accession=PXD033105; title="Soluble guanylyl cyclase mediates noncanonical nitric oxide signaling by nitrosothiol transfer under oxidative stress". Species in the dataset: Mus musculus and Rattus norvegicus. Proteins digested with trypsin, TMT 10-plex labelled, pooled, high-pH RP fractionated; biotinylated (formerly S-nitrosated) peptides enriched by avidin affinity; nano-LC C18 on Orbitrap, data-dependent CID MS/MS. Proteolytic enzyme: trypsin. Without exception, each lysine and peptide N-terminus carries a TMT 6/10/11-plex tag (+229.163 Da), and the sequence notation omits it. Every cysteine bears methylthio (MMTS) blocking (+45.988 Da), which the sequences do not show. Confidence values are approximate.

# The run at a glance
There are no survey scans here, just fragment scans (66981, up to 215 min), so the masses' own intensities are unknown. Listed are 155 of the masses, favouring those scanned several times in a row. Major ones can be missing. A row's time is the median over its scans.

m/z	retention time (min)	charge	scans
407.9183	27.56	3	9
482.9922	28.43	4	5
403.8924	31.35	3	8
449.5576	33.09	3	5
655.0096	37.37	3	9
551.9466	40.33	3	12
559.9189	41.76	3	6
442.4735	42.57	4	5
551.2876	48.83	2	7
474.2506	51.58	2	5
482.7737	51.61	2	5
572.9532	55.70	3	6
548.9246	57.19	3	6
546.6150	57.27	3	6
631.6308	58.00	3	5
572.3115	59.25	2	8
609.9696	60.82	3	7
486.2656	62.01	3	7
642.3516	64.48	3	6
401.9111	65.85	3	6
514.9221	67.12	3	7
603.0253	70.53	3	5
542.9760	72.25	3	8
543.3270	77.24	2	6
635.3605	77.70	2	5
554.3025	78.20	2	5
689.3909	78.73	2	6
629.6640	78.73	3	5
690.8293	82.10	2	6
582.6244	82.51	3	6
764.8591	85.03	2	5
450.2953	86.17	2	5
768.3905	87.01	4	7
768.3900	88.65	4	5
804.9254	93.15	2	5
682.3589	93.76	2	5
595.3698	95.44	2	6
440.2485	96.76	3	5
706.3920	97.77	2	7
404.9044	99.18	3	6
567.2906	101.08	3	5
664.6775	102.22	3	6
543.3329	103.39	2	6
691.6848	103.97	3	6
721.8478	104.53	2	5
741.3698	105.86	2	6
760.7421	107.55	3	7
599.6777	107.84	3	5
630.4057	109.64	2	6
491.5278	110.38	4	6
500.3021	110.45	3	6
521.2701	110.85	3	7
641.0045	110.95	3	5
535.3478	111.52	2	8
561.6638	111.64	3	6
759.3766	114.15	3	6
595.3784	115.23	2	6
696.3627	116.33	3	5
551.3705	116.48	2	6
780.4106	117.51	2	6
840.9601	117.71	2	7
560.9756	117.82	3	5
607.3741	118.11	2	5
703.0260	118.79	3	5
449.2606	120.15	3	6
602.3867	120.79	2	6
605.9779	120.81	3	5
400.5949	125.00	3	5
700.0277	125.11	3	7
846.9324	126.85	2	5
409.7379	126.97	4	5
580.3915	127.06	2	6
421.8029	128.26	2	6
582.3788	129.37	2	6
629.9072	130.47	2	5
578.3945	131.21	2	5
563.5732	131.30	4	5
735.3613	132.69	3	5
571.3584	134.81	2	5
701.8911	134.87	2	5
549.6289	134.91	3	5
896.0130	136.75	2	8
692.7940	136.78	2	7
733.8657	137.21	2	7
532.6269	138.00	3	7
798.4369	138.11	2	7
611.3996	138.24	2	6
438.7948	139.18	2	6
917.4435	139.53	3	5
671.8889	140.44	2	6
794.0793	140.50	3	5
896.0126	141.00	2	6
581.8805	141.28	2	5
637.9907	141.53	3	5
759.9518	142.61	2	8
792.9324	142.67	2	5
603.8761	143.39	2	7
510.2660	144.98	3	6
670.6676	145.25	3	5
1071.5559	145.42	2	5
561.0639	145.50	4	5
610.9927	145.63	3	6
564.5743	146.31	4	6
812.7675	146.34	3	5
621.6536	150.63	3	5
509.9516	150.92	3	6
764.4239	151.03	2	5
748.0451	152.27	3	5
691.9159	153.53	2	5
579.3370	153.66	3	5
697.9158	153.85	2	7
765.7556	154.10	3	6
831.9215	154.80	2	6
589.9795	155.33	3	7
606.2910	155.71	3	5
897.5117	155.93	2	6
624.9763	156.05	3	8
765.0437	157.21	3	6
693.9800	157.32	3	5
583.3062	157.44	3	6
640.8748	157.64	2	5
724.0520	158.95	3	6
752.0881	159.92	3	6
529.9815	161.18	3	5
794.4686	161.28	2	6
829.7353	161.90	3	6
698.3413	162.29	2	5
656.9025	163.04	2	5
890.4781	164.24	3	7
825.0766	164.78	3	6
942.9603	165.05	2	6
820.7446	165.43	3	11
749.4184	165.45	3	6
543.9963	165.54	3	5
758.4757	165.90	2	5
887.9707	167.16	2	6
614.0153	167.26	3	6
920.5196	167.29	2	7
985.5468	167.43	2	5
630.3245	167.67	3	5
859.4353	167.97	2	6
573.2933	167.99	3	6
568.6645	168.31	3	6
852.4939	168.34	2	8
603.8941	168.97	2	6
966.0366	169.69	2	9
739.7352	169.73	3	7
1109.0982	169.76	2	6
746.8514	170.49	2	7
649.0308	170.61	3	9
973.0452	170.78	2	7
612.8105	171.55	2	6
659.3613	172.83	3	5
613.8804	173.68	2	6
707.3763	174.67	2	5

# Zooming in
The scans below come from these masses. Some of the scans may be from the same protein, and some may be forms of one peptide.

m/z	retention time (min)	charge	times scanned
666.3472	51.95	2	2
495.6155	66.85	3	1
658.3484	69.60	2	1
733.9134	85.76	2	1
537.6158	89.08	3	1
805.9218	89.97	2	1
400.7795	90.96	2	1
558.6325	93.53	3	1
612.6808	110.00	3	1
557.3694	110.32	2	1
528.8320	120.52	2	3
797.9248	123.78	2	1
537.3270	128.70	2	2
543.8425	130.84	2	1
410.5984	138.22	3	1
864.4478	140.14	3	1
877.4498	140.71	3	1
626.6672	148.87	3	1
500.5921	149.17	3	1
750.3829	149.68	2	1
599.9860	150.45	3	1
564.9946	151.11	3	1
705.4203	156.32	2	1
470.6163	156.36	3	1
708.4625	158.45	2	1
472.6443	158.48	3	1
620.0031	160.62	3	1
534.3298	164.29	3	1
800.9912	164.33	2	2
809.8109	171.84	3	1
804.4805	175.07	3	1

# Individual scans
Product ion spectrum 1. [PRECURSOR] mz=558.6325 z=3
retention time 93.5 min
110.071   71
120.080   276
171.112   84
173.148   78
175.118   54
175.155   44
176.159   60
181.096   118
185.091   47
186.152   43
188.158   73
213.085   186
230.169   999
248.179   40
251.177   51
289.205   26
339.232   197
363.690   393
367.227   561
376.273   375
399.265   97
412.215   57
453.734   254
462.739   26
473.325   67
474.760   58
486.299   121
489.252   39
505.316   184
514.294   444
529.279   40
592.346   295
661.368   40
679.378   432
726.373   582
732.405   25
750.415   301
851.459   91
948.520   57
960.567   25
Top hit: HFPDPTASSEK
Est. probability: 99%
Competing matches: n/a
Source protein: Protein Niban 1 (Niban1, Q9ESN0, Rattus norvegicus)
Ions assigned:
| m/z | ion |
|---|---|
| 110.071 | imm(H) |
| 120.080 | imm(F) |
| 185.091 | internal-PD-CO |
| 213.085 | internal-PD |
| 230.169 | tag ion |
| 339.232 | a1 |
| 363.690 | b4^2 |
| 367.227 | b1 |
| 376.273 | y1 |
| 412.215 | b5^2 |
| 453.734 | b6-H2O^2 |
| 462.739 | b6^2 |
| 474.760 | y7^2 |
| 486.299 | a2 |
| 489.252 | b7-H2O^2 |
| 505.316 | y2 |
| 514.294 | b2 |
| 592.346 | y3 |
| 661.368 | y4-H2O |
| 679.378 | y4 |
| 726.373 | b4 |
| 732.405 | y5-H2O |
| 750.415 | y5 |
| 851.459 | y6 |
| 948.520 | y7 |

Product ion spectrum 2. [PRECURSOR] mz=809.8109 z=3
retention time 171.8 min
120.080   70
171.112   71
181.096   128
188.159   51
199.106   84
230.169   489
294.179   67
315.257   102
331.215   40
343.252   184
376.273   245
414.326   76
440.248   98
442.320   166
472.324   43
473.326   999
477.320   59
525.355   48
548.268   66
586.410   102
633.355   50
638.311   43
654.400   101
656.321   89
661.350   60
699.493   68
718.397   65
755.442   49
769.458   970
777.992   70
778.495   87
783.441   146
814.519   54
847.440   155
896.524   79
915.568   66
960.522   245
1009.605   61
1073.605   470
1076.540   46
Top hit: LVM[Oxidation]EELLPTLQTDLLPK
Est. probability: 99%
Competing matches: n/a
Source protein: Protein Niban 1 (Niban1, Q9ESN0, Rattus norvegicus)
Ions assigned:
| m/z | ion |
|---|---|
| 171.112 | internal-PT-CO |
| 181.096 | internal-PT-H2O |
| 199.106 | internal-PT |
| 230.169 | tag ion |
| 315.257 | a1 |
| 343.252 | b1 |
| 376.273 | y1 |
| 414.326 | a2 |
| 440.248 | internal-PTLQ |
| 442.320 | b2 |
| 473.326 | y2 |
| 525.355 | b3-CH4SO |
| 586.410 | y3 |
| 654.400 | b4-CH4SO |
| 656.321 | internal-PTLQTD |
| 699.493 | y4 |
| 718.397 | b4 |
| 783.441 | b5-CH4SO |
| 814.519 | y5 |
| 847.440 | b5 |
| 896.524 | b6-CH4SO |
| 915.568 | y6 |
| 960.522 | b6 |
| 1009.605 | b7-CH4SO |
| 1073.605 | b7 |

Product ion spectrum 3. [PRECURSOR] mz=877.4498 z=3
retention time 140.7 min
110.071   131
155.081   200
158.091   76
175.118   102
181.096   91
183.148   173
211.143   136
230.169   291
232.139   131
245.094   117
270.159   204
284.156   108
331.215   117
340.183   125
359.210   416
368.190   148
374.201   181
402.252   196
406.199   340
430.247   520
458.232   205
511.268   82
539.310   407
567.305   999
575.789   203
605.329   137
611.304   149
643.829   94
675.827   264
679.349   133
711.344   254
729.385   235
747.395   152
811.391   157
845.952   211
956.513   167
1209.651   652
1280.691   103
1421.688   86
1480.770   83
Top hit: EAHPM[Oxidation]PLEAEAPGVNLGTLPEGR
Est. probability: 99%
Competing matches: n/a
Source protein: Protein Niban 1 (Niban1, Q9ESN0, Rattus norvegicus)
Ions assigned:
| m/z | ion |
|---|---|
| 110.071 | imm(H) |
| 155.081 | internal-PG |
| 158.091 | y1-NH3 |
| 175.118 | y1 |
| 181.096 | y3^2 |
| 183.148 | internal-PL-CO |
| 211.143 | internal-PL |
| 230.169 | tag ion |
| 232.139 | y2 |
| 245.094 | internal-PM[Oxidation] |
| 284.156 | b3^2 |
| 331.215 | a1 |
| 340.183 | internal-PLE |
| 359.210 | b1 |
| 368.190 | internal-PGVN |
| 402.252 | a2 |
| 406.199 | b5^2 |
| 430.247 | b2 |
| 458.232 | y4 |
| 511.268 | b7^2 |
| 539.310 | a3 |
| 567.305 | b3 |
| 575.789 | b8^2 |
| 605.329 | y12^2 |
| 611.304 | b9^2 |
| 675.827 | b10^2 |
| 711.344 | b11^2 |
| 729.385 | y7 |
| 747.395 | b5-CH4SO |
| 811.391 | b5 |
| 956.513 | y9 |
| 1209.651 | y12 |
| 1280.691 | y13 |
| 1421.688 | b11 |
| 1480.770 | y15 |

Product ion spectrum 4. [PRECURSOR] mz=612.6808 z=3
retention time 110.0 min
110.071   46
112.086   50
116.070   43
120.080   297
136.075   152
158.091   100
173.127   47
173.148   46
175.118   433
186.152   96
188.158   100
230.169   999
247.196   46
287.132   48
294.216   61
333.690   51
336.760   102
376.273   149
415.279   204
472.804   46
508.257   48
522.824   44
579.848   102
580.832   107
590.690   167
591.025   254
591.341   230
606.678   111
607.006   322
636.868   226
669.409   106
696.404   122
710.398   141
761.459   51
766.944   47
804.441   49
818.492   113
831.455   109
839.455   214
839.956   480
Top hit: KLENTNNFLER
Est. probability: 99%
Competing matches: n/a
Source protein: M-phase phosphoprotein 8 (Mphosph8, G3V8T1, Rattus norvegicus)
Ions assigned:
| m/z | ion |
|---|---|
| 112.086 | imm(R-NH3) |
| 120.080 | imm(F) |
| 158.091 | y1-NH3 |
| 175.118 | y1 |
| 230.169 | tag ion |
| 287.132 | y2-NH3 |
| 294.216 | b1^2 |
| 415.279 | b3^2 |
| 522.824 | b5^2 |
| 579.848 | b6^2 |
| 606.678 | prec-H2O^3 |
| 607.006 | prec-NH3^3 |
| 636.868 | b7^2 |
| 710.398 | b8^2 |
| 766.944 | b9^2 |
| 831.455 | b10^2 |

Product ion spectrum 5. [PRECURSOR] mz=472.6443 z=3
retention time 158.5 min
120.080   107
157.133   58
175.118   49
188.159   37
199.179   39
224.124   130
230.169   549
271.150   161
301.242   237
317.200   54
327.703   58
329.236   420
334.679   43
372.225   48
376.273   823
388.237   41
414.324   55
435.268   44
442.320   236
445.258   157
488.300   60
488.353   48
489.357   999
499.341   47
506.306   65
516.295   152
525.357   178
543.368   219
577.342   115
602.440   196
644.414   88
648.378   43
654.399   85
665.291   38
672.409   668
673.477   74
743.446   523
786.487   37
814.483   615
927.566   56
Top hit: VITEAAILK
Est. probability: 99%
Competing matches: n/a
Source protein: Protein Niban 1 (Niban1, Q9ESN0, Rattus norvegicus)
Ions assigned:
| m/z | ion |
|---|---|
| 230.169 | tag ion |
| 301.242 | a1 |
| 329.236 | b1 |
| 376.273 | y1 |
| 414.324 | a2 |
| 442.320 | b2 |
| 489.357 | y2 |
| 525.357 | b3-H2O |
| 543.368 | b3 |
| 602.440 | y3 |
| 644.414 | a4 |
| 654.399 | b4-H2O |
| 672.409 | b4 |
| 673.477 | y4 |
| 743.446 | b5 |
| 786.487 | a6 |
| 814.483 | b6 |
| 927.566 | b7 |

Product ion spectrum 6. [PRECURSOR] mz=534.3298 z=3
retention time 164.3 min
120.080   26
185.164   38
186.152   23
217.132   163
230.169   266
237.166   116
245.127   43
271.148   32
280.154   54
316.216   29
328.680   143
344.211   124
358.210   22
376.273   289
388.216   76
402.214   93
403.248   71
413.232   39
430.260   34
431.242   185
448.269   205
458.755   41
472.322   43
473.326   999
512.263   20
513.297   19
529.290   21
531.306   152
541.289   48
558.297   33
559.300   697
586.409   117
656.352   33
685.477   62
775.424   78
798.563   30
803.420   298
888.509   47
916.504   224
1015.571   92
Top hit: NSQPFLVLPK
Est. probability: 99%
Competing matches: n/a
Source protein: Protein Niban 1 (Niban1, Q9ESN0, Rattus norvegicus)
Ions assigned:
| m/z | ion |
|---|---|
| 120.080 | imm(F) |
| 217.132 | internal-PF-CO |
| 230.169 | tag ion |
| 237.166 | y2^2 |
| 245.127 | internal-PF |
| 316.216 | a1 |
| 344.211 | b1 |
| 358.210 | internal-PFL |
| 376.273 | y1 |
| 403.248 | a2 |
| 413.232 | b2-H2O |
| 431.242 | b2 |
| 473.326 | y2 |
| 531.306 | a3 |
| 541.289 | b3-H2O |
| 559.300 | b3 |
| 586.409 | y3 |
| 656.352 | b4 |
| 685.477 | y4 |
| 775.424 | a5 |
| 798.563 | y5 |
| 803.420 | b5 |
| 888.509 | a6 |
| 916.504 | b6 |
| 1015.571 | b7 |

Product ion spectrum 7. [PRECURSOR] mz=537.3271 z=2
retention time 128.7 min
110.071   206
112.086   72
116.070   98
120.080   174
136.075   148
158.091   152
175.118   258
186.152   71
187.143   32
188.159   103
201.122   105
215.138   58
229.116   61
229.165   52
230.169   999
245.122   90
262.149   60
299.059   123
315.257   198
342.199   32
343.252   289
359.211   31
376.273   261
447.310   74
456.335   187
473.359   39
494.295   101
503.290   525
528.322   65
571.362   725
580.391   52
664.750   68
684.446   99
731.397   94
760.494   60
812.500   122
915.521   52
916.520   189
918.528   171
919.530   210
Top hit: LLDLQSR
Est. probability: 95%
Competing matches: n/a
Source protein: Protein Niban 1 (Niban1, Q9ESN0, Rattus norvegicus)
Ions assigned:
| m/z | ion |
|---|---|
| 112.086 | imm(R-NH3) |
| 158.091 | y1-NH3 |
| 175.118 | y1 |
| 201.122 | internal-LD-CO |
| 229.116 | internal-LD |
| 230.169 | tag ion |
| 245.122 | y2-NH3 |
| 262.149 | y2 |
| 315.257 | a1 |
| 342.199 | internal-LDL |
| 343.252 | b1 |
| 456.335 | b2 |
| 503.290 | y4 |
| 528.322 | prec-H2O^2 |
| 571.362 | b3 |
| 684.446 | b4 |
| 731.397 | y6 |
| 812.500 | b5 |

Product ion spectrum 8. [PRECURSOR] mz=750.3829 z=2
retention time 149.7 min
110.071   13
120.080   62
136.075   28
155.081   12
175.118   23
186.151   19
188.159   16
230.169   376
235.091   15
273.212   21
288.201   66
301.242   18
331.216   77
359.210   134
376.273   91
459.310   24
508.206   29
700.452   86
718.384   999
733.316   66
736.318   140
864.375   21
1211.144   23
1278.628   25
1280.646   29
Top hit: ECLDQLM[Oxidation]K
Est. probability: 99%
Competing matches: n/a
Source protein: Protein Niban 1 (Niban1, Q9ESN0, Rattus norvegicus)
Ions assigned:
| m/z | ion |
|---|---|
| 230.169 | tag ion |
| 331.216 | a1 |
| 359.210 | b1 |
| 376.273 | y1 |
| 459.310 | y2-CH4SO |
| 508.206 | b2 |
| 700.452 | y4-CH4SO |
| 718.384 | prec-CH4SO^2 |
| 736.318 | b4 |
| 864.375 | b5 |

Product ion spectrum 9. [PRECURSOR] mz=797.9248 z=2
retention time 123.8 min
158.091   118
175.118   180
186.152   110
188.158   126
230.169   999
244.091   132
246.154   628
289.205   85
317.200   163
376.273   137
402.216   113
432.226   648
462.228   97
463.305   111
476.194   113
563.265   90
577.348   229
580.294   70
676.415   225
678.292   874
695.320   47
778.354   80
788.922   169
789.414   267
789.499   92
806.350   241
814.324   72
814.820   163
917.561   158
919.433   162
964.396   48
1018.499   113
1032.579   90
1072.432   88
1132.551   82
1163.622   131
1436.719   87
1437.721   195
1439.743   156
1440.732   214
Top hit: SDMDQIVNSK
Est. probability: 99%
Competing matches: n/a
Source protein: Protein Niban 1 (Niban1, Q9ESN0, Rattus norvegicus)
Ions assigned:
| m/z | ion |
|---|---|
| 230.169 | tag ion |
| 244.091 | internal-DQ |
| 289.205 | a1 |
| 317.200 | b1 |
| 376.273 | y1 |
| 432.226 | b2 |
| 463.305 | y2 |
| 563.265 | b3 |
| 577.348 | y3 |
| 676.415 | y4 |
| 678.292 | b4 |
| 778.354 | a5 |
| 788.922 | prec-H2O^2 |
| 789.414 | prec-NH3^2 |
| 789.499 | y5 |
| 806.350 | b5 |
| 917.561 | y6 |
| 919.433 | b6 |
| 1018.499 | b7 |
| 1032.579 | y7 |
| 1132.551 | b8 |
| 1163.622 | y8 |

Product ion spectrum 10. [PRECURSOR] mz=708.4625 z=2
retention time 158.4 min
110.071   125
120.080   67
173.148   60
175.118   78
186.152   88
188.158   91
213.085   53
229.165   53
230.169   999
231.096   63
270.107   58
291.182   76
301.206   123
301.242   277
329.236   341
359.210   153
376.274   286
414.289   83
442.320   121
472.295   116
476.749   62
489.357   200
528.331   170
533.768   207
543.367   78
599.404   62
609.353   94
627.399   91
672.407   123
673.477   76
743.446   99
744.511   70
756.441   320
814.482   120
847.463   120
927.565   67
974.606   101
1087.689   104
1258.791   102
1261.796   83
Same neutral mass as scan 5, in a different charge state and at about the same time. The peaks in common include scan 5's b3, b4, b5, b6, b7, y1, y2 and y4.
Top hit: VITEAAILK
Est. probability: 99%
Competing matches: n/a
Source protein: Protein Niban 1 (Niban1, Q9ESN0, Rattus norvegicus)
Ions assigned:
| m/z | ion |
|---|---|
| 230.169 | tag ion |
| 301.242 | a1 |
| 329.236 | b1 |
| 376.274 | y1 |
| 442.320 | b2 |
| 489.357 | y2 |
| 543.367 | b3 |
| 672.407 | b4 |
| 673.477 | y4 |
| 743.446 | b5 |
| 744.511 | y5 |
| 814.482 | b6 |
| 927.565 | b7 |
| 974.606 | y7 |
| 1087.689 | y8 |

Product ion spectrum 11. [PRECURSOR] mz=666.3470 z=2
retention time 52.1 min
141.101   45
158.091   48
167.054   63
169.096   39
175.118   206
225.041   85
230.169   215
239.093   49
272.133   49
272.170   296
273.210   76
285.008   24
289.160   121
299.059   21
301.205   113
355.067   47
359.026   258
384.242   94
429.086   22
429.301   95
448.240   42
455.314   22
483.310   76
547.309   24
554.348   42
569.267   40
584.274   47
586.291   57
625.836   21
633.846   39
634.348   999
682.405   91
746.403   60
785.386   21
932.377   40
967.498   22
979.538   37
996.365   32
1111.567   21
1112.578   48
Top hit: AM[Oxidation]VAQPAENR
Est. probability: 99%
Competing matches: n/a
Source protein: Protein Niban 1 (Niban1, Q9ESN0, Rattus norvegicus)
Ions assigned:
| m/z | ion |
|---|---|
| 158.091 | y1-NH3 |
| 175.118 | y1 |
| 230.169 | tag ion |
| 272.133 | y2-NH3 |
| 273.210 | a1 |
| 289.160 | y2 |
| 301.205 | b1 |
| 384.242 | b2-CH4SO |
| 448.240 | b2 |
| 483.310 | b3-CH4SO |
| 547.309 | b3 |
| 554.348 | b4-CH4SO |
| 569.267 | y5-NH3 |
| 586.291 | y5 |
| 634.348 | prec-CH4SO^2 |
| 682.405 | b5-CH4SO |
| 746.403 | b5 |
| 785.386 | y7 |
| 979.538 | b8-CH4SO |

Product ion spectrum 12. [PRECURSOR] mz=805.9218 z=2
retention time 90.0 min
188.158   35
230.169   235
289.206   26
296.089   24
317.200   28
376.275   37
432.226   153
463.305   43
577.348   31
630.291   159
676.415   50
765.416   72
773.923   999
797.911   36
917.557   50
Compared with scan 9, this peptide measures about 15.99 Da heavier. Shared peaks include scan 9's b1, b2, y1, y2, y3, y4 and y6.
Top hit: SDM[Oxidation]DQIVNSK
Est. probability: 99%
Competing matches: n/a
Source protein: Protein Niban 1 (Niban1, Q9ESN0, Rattus norvegicus)
Ions assigned:
| m/z | ion |
|---|---|
| 230.169 | tag ion |
| 289.206 | a1 |
| 317.200 | b1 |
| 376.275 | y1 |
| 432.226 | b2 |
| 463.305 | y2 |
| 577.348 | y3 |
| 630.291 | b4-CH4SO |
| 676.415 | y4 |
| 773.923 | prec-CH4SO^2 |
| 917.557 | y6 |

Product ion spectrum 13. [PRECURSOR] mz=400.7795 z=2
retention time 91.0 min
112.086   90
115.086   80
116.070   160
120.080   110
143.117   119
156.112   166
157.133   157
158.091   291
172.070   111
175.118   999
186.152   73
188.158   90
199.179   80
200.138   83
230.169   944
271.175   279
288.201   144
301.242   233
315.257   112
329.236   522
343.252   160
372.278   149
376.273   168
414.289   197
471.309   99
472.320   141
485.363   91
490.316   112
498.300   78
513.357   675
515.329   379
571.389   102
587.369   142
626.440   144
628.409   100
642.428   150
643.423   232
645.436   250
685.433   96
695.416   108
Top hit: no reliable match

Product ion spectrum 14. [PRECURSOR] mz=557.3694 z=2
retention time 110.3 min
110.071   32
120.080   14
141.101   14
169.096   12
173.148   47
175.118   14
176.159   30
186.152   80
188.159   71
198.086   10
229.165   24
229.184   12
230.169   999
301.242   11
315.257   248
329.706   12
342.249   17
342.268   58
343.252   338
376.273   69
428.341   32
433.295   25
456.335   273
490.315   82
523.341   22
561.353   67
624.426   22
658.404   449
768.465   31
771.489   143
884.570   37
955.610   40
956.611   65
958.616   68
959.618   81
Top hit: ILPAGGK
Est. probability: 99%
Competing matches: n/a
Source protein: Protein Niban 1 (Niban1, Q9ESN0, Rattus norvegicus)
Ions assigned:
| m/z | ion |
|---|---|
| 141.101 | internal-PA-CO |
| 169.096 | internal-PA |
| 230.169 | tag ion |
| 315.257 | a1 |
| 329.706 | y5^2 |
| 343.252 | b1 |
| 376.273 | y1 |
| 428.341 | a2 |
| 433.295 | y2 |
| 456.335 | b2 |
| 490.315 | y3 |
| 561.353 | y4 |
| 624.426 | b4 |
| 658.404 | y5 |
| 771.489 | y6 |

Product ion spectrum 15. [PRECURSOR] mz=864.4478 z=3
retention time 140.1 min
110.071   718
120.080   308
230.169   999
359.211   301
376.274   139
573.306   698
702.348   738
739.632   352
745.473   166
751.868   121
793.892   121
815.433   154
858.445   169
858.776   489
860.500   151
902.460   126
Top hit: EVDELSQSFHTTQDGAQLK
Est. probability: 99%
Competing matches: n/a
Source protein: Protein Niban 1 (Niban1, Q9ESN0, Rattus norvegicus)
Ions assigned:
| m/z | ion |
|---|---|
| 110.071 | imm(H) |
| 120.080 | imm(F) |
| 230.169 | tag ion |
| 359.211 | b1 |
| 376.274 | y1 |
| 573.306 | b3 |
| 702.348 | b4 |
| 745.473 | y5 |
| 751.868 | b11^2 |
| 815.433 | b5 |
| 858.445 | prec-H2O^3 |
| 858.776 | prec-NH3^3 |
| 860.500 | y6 |
| 902.460 | b6 |

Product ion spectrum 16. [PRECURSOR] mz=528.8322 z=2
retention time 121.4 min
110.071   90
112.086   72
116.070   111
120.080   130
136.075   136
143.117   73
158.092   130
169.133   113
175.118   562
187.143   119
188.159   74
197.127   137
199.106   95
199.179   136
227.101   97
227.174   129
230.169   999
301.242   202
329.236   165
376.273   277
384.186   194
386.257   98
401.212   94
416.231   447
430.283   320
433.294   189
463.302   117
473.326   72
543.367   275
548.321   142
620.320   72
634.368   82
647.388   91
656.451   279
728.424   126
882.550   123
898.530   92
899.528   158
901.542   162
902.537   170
Top hit: VTLLPER
Est. probability: 90%
Competing matches: n/a
Source protein: Protein Niban 1 (Niban1, Q9ESN0, Rattus norvegicus)
Ions assigned:
| m/z | ion |
|---|---|
| 112.086 | imm(R-NH3) |
| 158.092 | y1-NH3 |
| 175.118 | y1 |
| 230.169 | tag ion |
| 301.242 | a1 |
| 329.236 | b1 |
| 384.186 | y3-NH3 |
| 401.212 | y3 |
| 430.283 | b2 |
| 543.367 | b3 |
| 656.451 | b4 |
| 728.424 | y6 |
| 882.550 | b6 |

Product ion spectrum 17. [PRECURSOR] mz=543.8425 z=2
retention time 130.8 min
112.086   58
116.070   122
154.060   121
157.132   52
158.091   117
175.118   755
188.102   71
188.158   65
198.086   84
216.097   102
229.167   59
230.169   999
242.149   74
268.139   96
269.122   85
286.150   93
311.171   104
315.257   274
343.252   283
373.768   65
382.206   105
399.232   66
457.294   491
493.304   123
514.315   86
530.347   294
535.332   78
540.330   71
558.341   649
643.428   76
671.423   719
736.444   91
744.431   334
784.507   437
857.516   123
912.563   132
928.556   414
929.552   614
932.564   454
Top hit: LNTLLQR
Est. probability: 80%
Competing matches: something else, 20%
Source protein: Heterogeneous nuclear ribonucleoprotein U (Hnrnpu, Q6IMY8, Rattus norvegicus), if the peptide is right
Ions assigned:
| m/z | ion |
|---|---|
| 112.086 | imm(R-NH3) |
| 158.091 | y1-NH3 |
| 175.118 | y1 |
| 188.102 | internal-NT-CO |
| 198.086 | internal-NT-H2O |
| 216.097 | internal-NT |
| 230.169 | tag ion |
| 242.149 | internal-LQ |
| 286.150 | y2-NH3 |
| 315.257 | a1 |
| 343.252 | b1 |
| 399.232 | y3-NH3 |
| 457.294 | b2 |
| 530.347 | a3 |
| 535.332 | prec-NH3^2 |
| 540.330 | b3-H2O |
| 558.341 | b3 |
| 643.428 | a4 |
| 671.423 | b4 |
| 744.431 | y6 |
| 784.507 | b5 |
| 912.563 | b6 |

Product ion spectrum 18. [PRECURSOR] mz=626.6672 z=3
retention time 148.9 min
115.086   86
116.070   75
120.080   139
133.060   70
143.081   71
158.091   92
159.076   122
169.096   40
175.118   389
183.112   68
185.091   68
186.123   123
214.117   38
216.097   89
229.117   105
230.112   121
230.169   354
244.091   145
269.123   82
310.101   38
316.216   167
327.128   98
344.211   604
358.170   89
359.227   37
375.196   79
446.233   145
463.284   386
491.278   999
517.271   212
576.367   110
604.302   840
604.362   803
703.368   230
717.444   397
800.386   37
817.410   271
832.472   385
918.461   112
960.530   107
Top hit: NFILDQTNVSAAAQ[Deamidated]R
Est. probability: 98%
Competing matches: n/a
Source protein: Heterogeneous nuclear ribonucleoprotein U (Hnrnpu, Q6IMY8, Rattus norvegicus)
Ions assigned:
| m/z | ion |
|---|---|
| 115.086 | internal-AA-CO |
| 120.080 | imm(F) |
| 143.081 | internal-AA |
| 158.091 | y1-NH3 |
| 159.076 | internal-SA |
| 175.118 | y1 |
| 186.123 | internal-NV-CO |
| 214.117 | internal-NV |
| 216.097 | internal-TN |
| 229.117 | internal-LD |
| 230.112 | internal-QT |
| 230.169 | tag ion |
| 244.091 | internal-DQ |
| 316.216 | a1 |
| 344.211 | b1 |
| 358.170 | y3-NH3 |
| 375.196 | y3 |
| 446.233 | y4 |
| 463.284 | a2 |
| 491.278 | b2 |
| 517.271 | y5 |
| 576.367 | a3 |
| 604.302 | y6 |
| 604.362 | b3 |
| 703.368 | y7 |
| 717.444 | b4 |
| 800.386 | y8-NH3 |
| 817.410 | y8 |
| 832.472 | b5 |
| 918.461 | y9 |
| 960.530 | b6 |

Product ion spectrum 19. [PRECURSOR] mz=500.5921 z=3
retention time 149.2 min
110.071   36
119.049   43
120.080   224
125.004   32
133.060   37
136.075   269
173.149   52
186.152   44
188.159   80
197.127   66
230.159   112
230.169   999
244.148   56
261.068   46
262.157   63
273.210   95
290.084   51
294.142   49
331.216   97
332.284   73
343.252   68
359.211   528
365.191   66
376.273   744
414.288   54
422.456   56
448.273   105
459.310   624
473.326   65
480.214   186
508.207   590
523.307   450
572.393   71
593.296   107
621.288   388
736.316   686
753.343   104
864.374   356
Same neutral mass as scan 8, at another charge. The peaks in common include that scan's b1, b2, b4, b5 and y1.
Top hit: ECLDQLM[Oxidation]K
Est. probability: 99%
Competing matches: n/a
Source protein: Protein Niban 1 (Niban1, Q9ESN0, Rattus norvegicus)
Ions assigned:
| m/z | ion |
|---|---|
| 230.159 | y2-CH4SO^2 |
| 230.169 | tag ion |
| 262.157 | y2^2 |
| 331.216 | a1 |
| 359.211 | b1 |
| 376.273 | y1 |
| 459.310 | y2-CH4SO |
| 480.214 | a2 |
| 508.207 | b2 |
| 523.307 | y2 |
| 572.393 | y3-CH4SO |
| 593.296 | a3 |
| 621.288 | b3 |
| 736.316 | b4 |
| 864.374 | b5 |

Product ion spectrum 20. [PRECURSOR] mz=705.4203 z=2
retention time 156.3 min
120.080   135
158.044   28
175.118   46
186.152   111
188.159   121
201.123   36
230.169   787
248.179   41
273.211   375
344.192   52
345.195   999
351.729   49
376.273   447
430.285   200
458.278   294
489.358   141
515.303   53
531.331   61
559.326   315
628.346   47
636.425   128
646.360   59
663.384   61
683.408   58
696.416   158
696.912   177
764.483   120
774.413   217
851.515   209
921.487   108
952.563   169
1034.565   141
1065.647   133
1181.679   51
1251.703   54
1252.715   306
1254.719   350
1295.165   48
Top hit: DLTSQFLK
Est. probability: 99%
Competing matches: n/a
Source protein: Protein Niban 1 (Niban1, Q9ESN0, Rattus norvegicus)
Ions assigned:
| m/z | ion |
|---|---|
| 120.080 | imm(F) |
| 230.169 | tag ion |
| 345.195 | b1 |
| 376.273 | y1 |
| 430.285 | a2 |
| 458.278 | b2 |
| 489.358 | y2 |
| 531.331 | a3 |
| 559.326 | b3 |
| 628.346 | b4-H2O |
| 636.425 | y3 |
| 646.360 | b4 |
| 696.416 | prec-H2O^2 |
| 696.912 | prec-NH3^2 |
| 764.483 | y4 |
| 774.413 | b5 |
| 851.515 | y5 |
| 921.487 | b6 |
| 952.563 | y6 |
| 1034.565 | b7 |
| 1065.647 | y7 |

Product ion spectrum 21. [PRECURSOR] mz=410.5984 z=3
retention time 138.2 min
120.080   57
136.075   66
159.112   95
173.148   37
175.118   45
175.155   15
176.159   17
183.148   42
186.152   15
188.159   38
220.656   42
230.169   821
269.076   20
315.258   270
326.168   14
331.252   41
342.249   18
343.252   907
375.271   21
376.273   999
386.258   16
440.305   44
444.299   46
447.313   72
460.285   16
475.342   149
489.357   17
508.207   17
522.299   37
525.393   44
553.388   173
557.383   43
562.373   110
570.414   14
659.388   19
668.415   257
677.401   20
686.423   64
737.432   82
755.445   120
Top hit: LPLDSVK
Est. probability: 99%
Competing matches: n/a
Source protein: Protein Niban 1 (Niban1, Q9ESN0, Rattus norvegicus)
Ions assigned:
| m/z | ion |
|---|---|
| 230.169 | tag ion |
| 315.258 | a1 |
| 326.168 | internal-PLD |
| 343.252 | b1 |
| 376.273 | y1 |
| 440.305 | b2 |
| 475.342 | y2 |
| 525.393 | a3 |
| 553.388 | b3 |
| 562.373 | y3 |
| 659.388 | y4-H2O |
| 668.415 | b4 |
| 677.401 | y4 |
| 737.432 | b5-H2O |
| 755.445 | b5 |

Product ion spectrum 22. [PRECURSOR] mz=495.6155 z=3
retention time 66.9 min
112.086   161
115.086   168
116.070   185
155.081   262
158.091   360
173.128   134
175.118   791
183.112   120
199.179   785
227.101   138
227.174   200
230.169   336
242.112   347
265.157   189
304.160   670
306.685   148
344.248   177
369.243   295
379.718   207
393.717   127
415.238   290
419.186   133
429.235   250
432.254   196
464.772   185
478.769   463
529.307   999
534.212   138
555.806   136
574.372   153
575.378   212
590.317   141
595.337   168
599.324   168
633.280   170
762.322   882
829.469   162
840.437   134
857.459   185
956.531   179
Top hit: RPESSAVPGSLR
Est. probability: 99%
Competing matches: n/a
Source protein: Protein Niban 1 (Niban1, Q9ESN0, Rattus norvegicus)
Ions assigned:
| m/z | ion |
|---|---|
| 112.086 | imm(R-NH3) |
| 155.081 | internal-PG |
| 158.091 | y1-NH3 |
| 175.118 | y1 |
| 227.101 | internal-PE |
| 230.169 | tag ion |
| 242.112 | internal-PGS |
| 265.157 | y5^2 |
| 306.685 | b3^2 |
| 393.717 | b5^2 |
| 429.235 | b6^2 |
| 432.254 | y4 |
| 478.769 | b7^2 |
| 529.307 | y5 |
| 555.806 | b9^2 |
| 590.317 | b10-H2O^2 |
| 595.337 | b3-NH3 |
| 599.324 | b10^2 |
| 829.469 | a6 |
| 840.437 | b6-NH3 |
| 857.459 | b6 |
| 956.531 | b7 |

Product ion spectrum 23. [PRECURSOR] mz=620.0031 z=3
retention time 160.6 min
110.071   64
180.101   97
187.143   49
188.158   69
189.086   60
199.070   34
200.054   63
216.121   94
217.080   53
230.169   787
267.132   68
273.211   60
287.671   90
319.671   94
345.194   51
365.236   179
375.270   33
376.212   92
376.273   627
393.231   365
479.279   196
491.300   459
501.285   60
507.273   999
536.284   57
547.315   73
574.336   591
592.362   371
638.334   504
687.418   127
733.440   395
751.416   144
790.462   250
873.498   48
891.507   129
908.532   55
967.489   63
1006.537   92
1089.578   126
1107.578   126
Top hit: YNILGTN[Deamidated]TIM[Oxidation]DK
Est. probability: 98%
Competing matches: n/a
Source protein: Heterogeneous nuclear ribonucleoprotein U (Hnrnpu, Q6IMY8, Rattus norvegicus)
Ions assigned:
| m/z | ion |
|---|---|
| 189.086 | internal-TN[Deamidated]-CO |
| 199.070 | internal-TN[Deamidated]-H2O |
| 217.080 | internal-TN[Deamidated] |
| 230.169 | tag ion |
| 287.671 | y3-CH4SO^2 |
| 319.671 | y3^2 |
| 365.236 | a1 |
| 376.212 | y4^2 |
| 376.273 | y1 |
| 393.231 | b1 |
| 479.279 | a2 |
| 491.300 | y2 |
| 507.273 | b2 |
| 574.336 | y3-CH4SO |
| 592.362 | a3 |
| 638.334 | y3 |
| 687.418 | y4-CH4SO |
| 733.440 | b4 |
| 751.416 | y4 |
| 790.462 | b5 |
| 873.498 | b6-H2O |
| 891.507 | b6 |
| 967.489 | y6 |
| 1006.537 | b7 |
| 1089.578 | b8-H2O |
| 1107.578 | b8 |

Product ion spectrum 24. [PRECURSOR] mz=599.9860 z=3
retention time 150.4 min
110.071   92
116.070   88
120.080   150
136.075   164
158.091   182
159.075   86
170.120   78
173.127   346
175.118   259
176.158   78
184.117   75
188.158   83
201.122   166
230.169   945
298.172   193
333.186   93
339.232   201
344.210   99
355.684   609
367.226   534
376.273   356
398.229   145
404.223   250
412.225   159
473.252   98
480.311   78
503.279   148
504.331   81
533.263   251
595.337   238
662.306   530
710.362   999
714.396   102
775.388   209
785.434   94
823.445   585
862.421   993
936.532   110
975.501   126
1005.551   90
Top hit: HLDDLISIEEAGTR
Est. probability: 99%
Competing matches: n/a
Source protein: M-phase phosphoprotein 8 (Mphosph8, G3V8T1, Rattus norvegicus)
Ions assigned:
| m/z | ion |
|---|---|
| 110.071 | imm(H) |
| 158.091 | y1-NH3 |
| 159.075 | internal-GT |
| 173.127 | internal-IS-CO |
| 175.118 | y1 |
| 184.117 | b1^2 |
| 201.122 | internal-IS |
| 230.169 | tag ion |
| 298.172 | b3^2 |
| 333.186 | y3 |
| 339.232 | a1 |
| 355.684 | b4^2 |
| 367.226 | b1 |
| 404.223 | y4 |
| 412.225 | b5^2 |
| 480.311 | b2 |
| 503.279 | b7-H2O^2 |
| 533.263 | y5 |
| 595.337 | b3 |
| 662.306 | y6 |
| 710.362 | b4 |
| 775.388 | y7 |
| 823.445 | b5 |
| 862.421 | y8 |
| 936.532 | b6 |
| 975.501 | y9 |
| 1005.551 | b7-H2O |

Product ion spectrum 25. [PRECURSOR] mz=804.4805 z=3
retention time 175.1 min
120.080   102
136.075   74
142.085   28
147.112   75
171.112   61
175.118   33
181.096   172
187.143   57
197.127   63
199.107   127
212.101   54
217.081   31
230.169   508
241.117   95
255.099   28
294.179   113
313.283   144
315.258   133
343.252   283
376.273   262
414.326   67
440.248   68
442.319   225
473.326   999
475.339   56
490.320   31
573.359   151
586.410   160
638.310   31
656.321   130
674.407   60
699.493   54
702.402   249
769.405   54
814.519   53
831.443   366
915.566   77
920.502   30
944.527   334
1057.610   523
Relative to scan 2, the neutral mass is about 15.99 Da lighter. The peaks in common include that scan's b1, b2, y1, y2, y3, y4, y5 and y6. Shifted by that mass: that scan's b4 to 702.402, b5 to 831.443, b6 to 944.527, b7 to 1057.610.
Top hit: LVMEELLPTLQTDLLPK
Est. probability: 90%
Competing matches: n/a
Source protein: Protein Niban 1 (Niban1, Q9ESN0, Rattus norvegicus)
Ions assigned:
| m/z | ion |
|---|---|
| 171.112 | internal-PT-CO |
| 181.096 | internal-PT-H2O |
| 199.107 | internal-PT |
| 217.081 | internal-TD |
| 230.169 | tag ion |
| 315.258 | a1 |
| 343.252 | b1 |
| 376.273 | y1 |
| 414.326 | a2 |
| 440.248 | internal-PTLQ |
| 442.319 | b2 |
| 473.326 | y2 |
| 573.359 | b3 |
| 586.410 | y3 |
| 656.321 | internal-PTLQTD |
| 674.407 | a4 |
| 699.493 | y4 |
| 702.402 | b4 |
| 814.519 | y5 |
| 831.443 | b5 |
| 915.566 | y6 |
| 944.527 | b6 |
| 1057.610 | b7 |

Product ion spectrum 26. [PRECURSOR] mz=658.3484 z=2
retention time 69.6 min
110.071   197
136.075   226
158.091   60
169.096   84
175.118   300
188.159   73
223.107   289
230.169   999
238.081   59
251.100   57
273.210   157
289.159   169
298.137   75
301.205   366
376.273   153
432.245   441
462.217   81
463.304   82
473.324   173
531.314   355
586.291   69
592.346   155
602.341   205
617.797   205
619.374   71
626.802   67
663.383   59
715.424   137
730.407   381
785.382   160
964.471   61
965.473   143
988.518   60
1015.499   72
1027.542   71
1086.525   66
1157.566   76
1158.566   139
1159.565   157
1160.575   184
Against scan 11, this peptide measures about 16.00 Da lighter. Recurring here: that scan's b1, y1, y2, y5 and y7. Shifted by that mass: that scan's b2 to 432.245, b3 to 531.314, b5 to 730.407.
Top hit: AMVAQPAENR
Est. probability: 99%
Competing matches: n/a
Source protein: Protein Niban 1 (Niban1, Q9ESN0, Rattus norvegicus)
Ions assigned:
| m/z | ion |
|---|---|
| 158.091 | y1-NH3 |
| 175.118 | y1 |
| 230.169 | tag ion |
| 273.210 | a1 |
| 289.159 | y2 |
| 298.137 | internal-PAE |
| 301.205 | b1 |
| 432.245 | b2 |
| 531.314 | b3 |
| 586.291 | y5 |
| 730.407 | b5 |
| 785.382 | y7 |
| 1015.499 | y9 |
| 1027.542 | b8 |

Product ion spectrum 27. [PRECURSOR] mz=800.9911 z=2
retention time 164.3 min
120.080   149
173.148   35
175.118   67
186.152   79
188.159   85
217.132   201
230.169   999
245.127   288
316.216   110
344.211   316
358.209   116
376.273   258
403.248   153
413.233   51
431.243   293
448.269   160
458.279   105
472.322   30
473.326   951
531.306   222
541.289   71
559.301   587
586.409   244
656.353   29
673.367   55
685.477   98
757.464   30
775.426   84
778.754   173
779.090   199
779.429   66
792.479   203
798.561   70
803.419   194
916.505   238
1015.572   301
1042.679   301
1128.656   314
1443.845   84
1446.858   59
Same neutral mass as scan 6, at another charge and at about the same time. The peaks in common include scan 6's b5, b6, b7, y1, y2, y3, y4 and y5.
Top hit: NSQPFLVLPK
Est. probability: 99%
Competing matches: n/a
Source protein: Protein Niban 1 (Niban1, Q9ESN0, Rattus norvegicus)
Ions assigned:
| m/z | ion |
|---|---|
| 120.080 | imm(F) |
| 217.132 | internal-PF-CO |
| 230.169 | tag ion |
| 245.127 | internal-PF |
| 316.216 | a1 |
| 344.211 | b1 |
| 358.209 | internal-PFL |
| 376.273 | y1 |
| 403.248 | a2 |
| 413.233 | b2-H2O |
| 431.243 | b2 |
| 473.326 | y2 |
| 531.306 | a3 |
| 541.289 | b3-H2O |
| 559.301 | b3 |
| 586.409 | y3 |
| 656.353 | b4 |
| 685.477 | y4 |
| 775.426 | a5 |
| 792.479 | prec-NH3^2 |
| 798.561 | y5 |
| 803.419 | b5 |
| 916.505 | b6 |
| 1015.572 | b7 |
| 1042.679 | y7 |
| 1128.656 | b8 |

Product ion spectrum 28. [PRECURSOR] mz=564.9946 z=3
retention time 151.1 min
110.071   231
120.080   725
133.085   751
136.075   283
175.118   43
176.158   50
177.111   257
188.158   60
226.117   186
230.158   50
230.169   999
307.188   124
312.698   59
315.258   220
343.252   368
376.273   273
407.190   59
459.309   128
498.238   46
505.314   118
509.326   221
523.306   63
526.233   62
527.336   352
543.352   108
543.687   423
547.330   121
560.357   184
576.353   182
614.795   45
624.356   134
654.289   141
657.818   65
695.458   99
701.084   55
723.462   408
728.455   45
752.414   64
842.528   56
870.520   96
Top hit: LPSPVFAQTM[Oxidation]K
Est. probability: 99%
Competing matches: n/a
Source protein: M-phase phosphoprotein 8 (Mphosph8, G3V8T1, Rattus norvegicus)
Ions assigned:
| m/z | ion |
|---|---|
| 120.080 | imm(F) |
| 230.169 | tag ion |
| 315.258 | a1 |
| 343.252 | b1 |
| 376.273 | y1 |
| 459.309 | y2-CH4SO |
| 509.326 | b3-H2O |
| 523.306 | y2 |
| 527.336 | b3 |
| 560.357 | y3-CH4SO |
| 624.356 | y3 |
| 695.458 | a5 |
| 723.462 | b5 |
| 752.414 | y4 |
| 842.528 | a6 |
| 870.520 | b6 |

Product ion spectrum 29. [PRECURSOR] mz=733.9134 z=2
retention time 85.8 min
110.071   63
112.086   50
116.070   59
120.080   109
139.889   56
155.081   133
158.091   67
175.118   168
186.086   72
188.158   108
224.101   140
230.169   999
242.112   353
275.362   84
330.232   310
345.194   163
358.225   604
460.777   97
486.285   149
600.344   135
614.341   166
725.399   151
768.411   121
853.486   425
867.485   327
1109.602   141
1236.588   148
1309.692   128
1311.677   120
Top hit: QQQPGVPGSLAR
Est. probability: 99%
Competing matches: n/a
Source protein: Protein Niban 1 (Niban1, Q9ESN0, Rattus norvegicus)
Ions assigned:
| m/z | ion |
|---|---|
| 112.086 | imm(R-NH3) |
| 155.081 | internal-PG |
| 158.091 | y1-NH3 |
| 175.118 | y1 |
| 224.101 | internal-PGS-H2O |
| 230.169 | tag ion |
| 242.112 | internal-PGS |
| 330.232 | a1 |
| 358.225 | b1 |
| 486.285 | b2 |
| 600.344 | y6 |
| 614.341 | b3 |
| 725.399 | prec-NH3^2 |
| 768.411 | b5 |
| 853.486 | y9 |
| 867.485 | b6 |
| 1109.602 | y11 |

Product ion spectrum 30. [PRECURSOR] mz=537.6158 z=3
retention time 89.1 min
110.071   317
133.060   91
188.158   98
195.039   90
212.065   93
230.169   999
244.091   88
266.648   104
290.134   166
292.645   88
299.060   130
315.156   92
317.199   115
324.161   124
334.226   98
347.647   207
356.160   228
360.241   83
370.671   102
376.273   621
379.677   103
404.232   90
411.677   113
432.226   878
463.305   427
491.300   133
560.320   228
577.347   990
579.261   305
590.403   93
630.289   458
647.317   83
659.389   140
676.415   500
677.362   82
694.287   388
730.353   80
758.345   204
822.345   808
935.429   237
Same neutral mass as scan 12, in a different charge state. Shared peaks include that scan's b1, b2, y1, y2, y3 and y4.
Top hit: SDM[Oxidation]DQIVNSK
Est. probability: 99%
Competing matches: n/a
Source protein: Protein Niban 1 (Niban1, Q9ESN0, Rattus norvegicus)
Ions assigned:
| m/z | ion |
|---|---|
| 230.169 | tag ion |
| 244.091 | internal-DQ |
| 317.199 | b1 |
| 376.273 | y1 |
| 404.232 | a2 |
| 432.226 | b2 |
| 463.305 | y2 |
| 560.320 | y3-NH3 |
| 577.347 | y3 |
| 579.261 | b3 |
| 630.289 | b4-CH4SO |
| 659.389 | y4-NH3 |
| 676.415 | y4 |
| 694.287 | b4 |
| 758.345 | b5-CH4SO |
| 822.345 | b5 |
| 935.429 | b6 |

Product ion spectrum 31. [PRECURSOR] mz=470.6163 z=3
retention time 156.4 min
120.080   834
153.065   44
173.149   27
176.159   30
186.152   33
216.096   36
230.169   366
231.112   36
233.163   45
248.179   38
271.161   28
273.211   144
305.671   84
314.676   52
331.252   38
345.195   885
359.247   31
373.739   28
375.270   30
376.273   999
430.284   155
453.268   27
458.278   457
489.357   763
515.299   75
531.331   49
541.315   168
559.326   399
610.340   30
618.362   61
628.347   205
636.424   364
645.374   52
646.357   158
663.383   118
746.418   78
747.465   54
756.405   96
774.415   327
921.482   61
The same neutral mass as scan 20, in a different charge state and at about the same time. The peaks in common include scan 20's b2, b3, b4, b5, b6, y1, y2 and y3.
Top hit: DLTSQFLK
Est. probability: 99%
Competing matches: n/a
Source protein: Protein Niban 1 (Niban1, Q9ESN0, Rattus norvegicus)
Ions assigned:
| m/z | ion |
|---|---|
| 120.080 | imm(F) |
| 216.096 | internal-SQ |
| 230.169 | tag ion |
| 345.195 | b1 |
| 359.247 | y1-NH3 |
| 376.273 | y1 |
| 430.284 | a2 |
| 458.278 | b2 |
| 489.357 | y2 |
| 531.331 | a3 |
| 541.315 | b3-H2O |
| 559.326 | b3 |
| 618.362 | a4 |
| 628.347 | b4-H2O |
| 636.424 | y3 |
| 646.357 | b4 |
| 746.418 | a5 |
| 756.405 | b5-H2O |
| 774.415 | b5 |
| 921.482 | b6 |

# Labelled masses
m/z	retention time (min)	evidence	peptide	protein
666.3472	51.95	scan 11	AM[Oxidation]VAQPAENR	Niban1
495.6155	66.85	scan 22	RPESSAVPGSLR	Niban1
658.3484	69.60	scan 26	AMVAQPAENR	Niban1
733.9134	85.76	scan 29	QQQPGVPGSLAR	Niban1
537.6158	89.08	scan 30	SDM[Oxidation]DQIVNSK	Niban1
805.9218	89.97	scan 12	SDM[Oxidation]DQIVNSK	Niban1
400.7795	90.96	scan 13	not assigned	-
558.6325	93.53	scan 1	HFPDPTASSEK	Niban1
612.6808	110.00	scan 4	KLENTNNFLER	Mphosph8
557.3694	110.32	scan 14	ILPAGGK	Niban1
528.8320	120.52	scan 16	VTLLPER	Niban1
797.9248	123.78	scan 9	SDMDQIVNSK	Niban1
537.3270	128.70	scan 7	LLDLQSR	Niban1
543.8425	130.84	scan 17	LNTLLQR (uncertain)	Hnrnpu, if the peptide is right
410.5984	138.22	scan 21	LPLDSVK	Niban1
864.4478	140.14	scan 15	EVDELSQSFHTTQDGAQLK	Niban1
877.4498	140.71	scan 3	EAHPM[Oxidation]PLEAEAPGVNLGTLPEGR	Niban1
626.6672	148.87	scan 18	NFILDQTNVSAAAQ[Deamidated]R	Hnrnpu
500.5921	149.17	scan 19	ECLDQLM[Oxidation]K	Niban1
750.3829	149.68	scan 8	ECLDQLM[Oxidation]K	Niban1
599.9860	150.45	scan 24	HLDDLISIEEAGTR	Mphosph8
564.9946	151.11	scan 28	LPSPVFAQTM[Oxidation]K	Mphosph8
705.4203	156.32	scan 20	DLTSQFLK	Niban1
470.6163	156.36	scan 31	DLTSQFLK	Niban1
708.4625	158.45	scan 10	VITEAAILK	Niban1
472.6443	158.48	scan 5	VITEAAILK	Niban1
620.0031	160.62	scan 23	YNILGTN[Deamidated]TIM[Oxidation]DK	Hnrnpu
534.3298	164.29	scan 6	NSQPFLVLPK	Niban1
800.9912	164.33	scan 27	NSQPFLVLPK	Niban1
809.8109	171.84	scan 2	LVM[Oxidation]EELLPTLQTDLLPK	Niban1
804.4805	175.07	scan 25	LVMEELLPTLQTDLLPK	Niban1

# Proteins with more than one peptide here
- Scans 1, 2, 3, 5, 6, 7, 8, 9, 10, 11, 12, 14, 15, 16, 19, 20, 21, 22, 25, 26, 27, 29, 30 and 31: 16 peptides of Protein Niban 1 (Niban1, Q9ESN0, Rattus norvegicus). These scans cover residues 53-60, 118-124, 139-159, 243-259, 310-319, 328-337, 371-404, 412-425, 555-563, 625-636, 699-710 and 778-800 of its 937 residues.
- Scans 4, 24 and 28: 3 peptides of M-phase phosphoprotein 8 (Mphosph8, G3V8T1, Rattus norvegicus). These scans cover residues 307-320, 339-349 and 371-381 of its 851 residues.
- Scans 18 and 23: 2 peptides of Heterogeneous nuclear ribonucleoprotein U (Hnrnpu, Q6IMY8, Rattus norvegicus). These scans cover residues 499-510 and 550-564 of its 798 residues. Scan 17 may belong here too.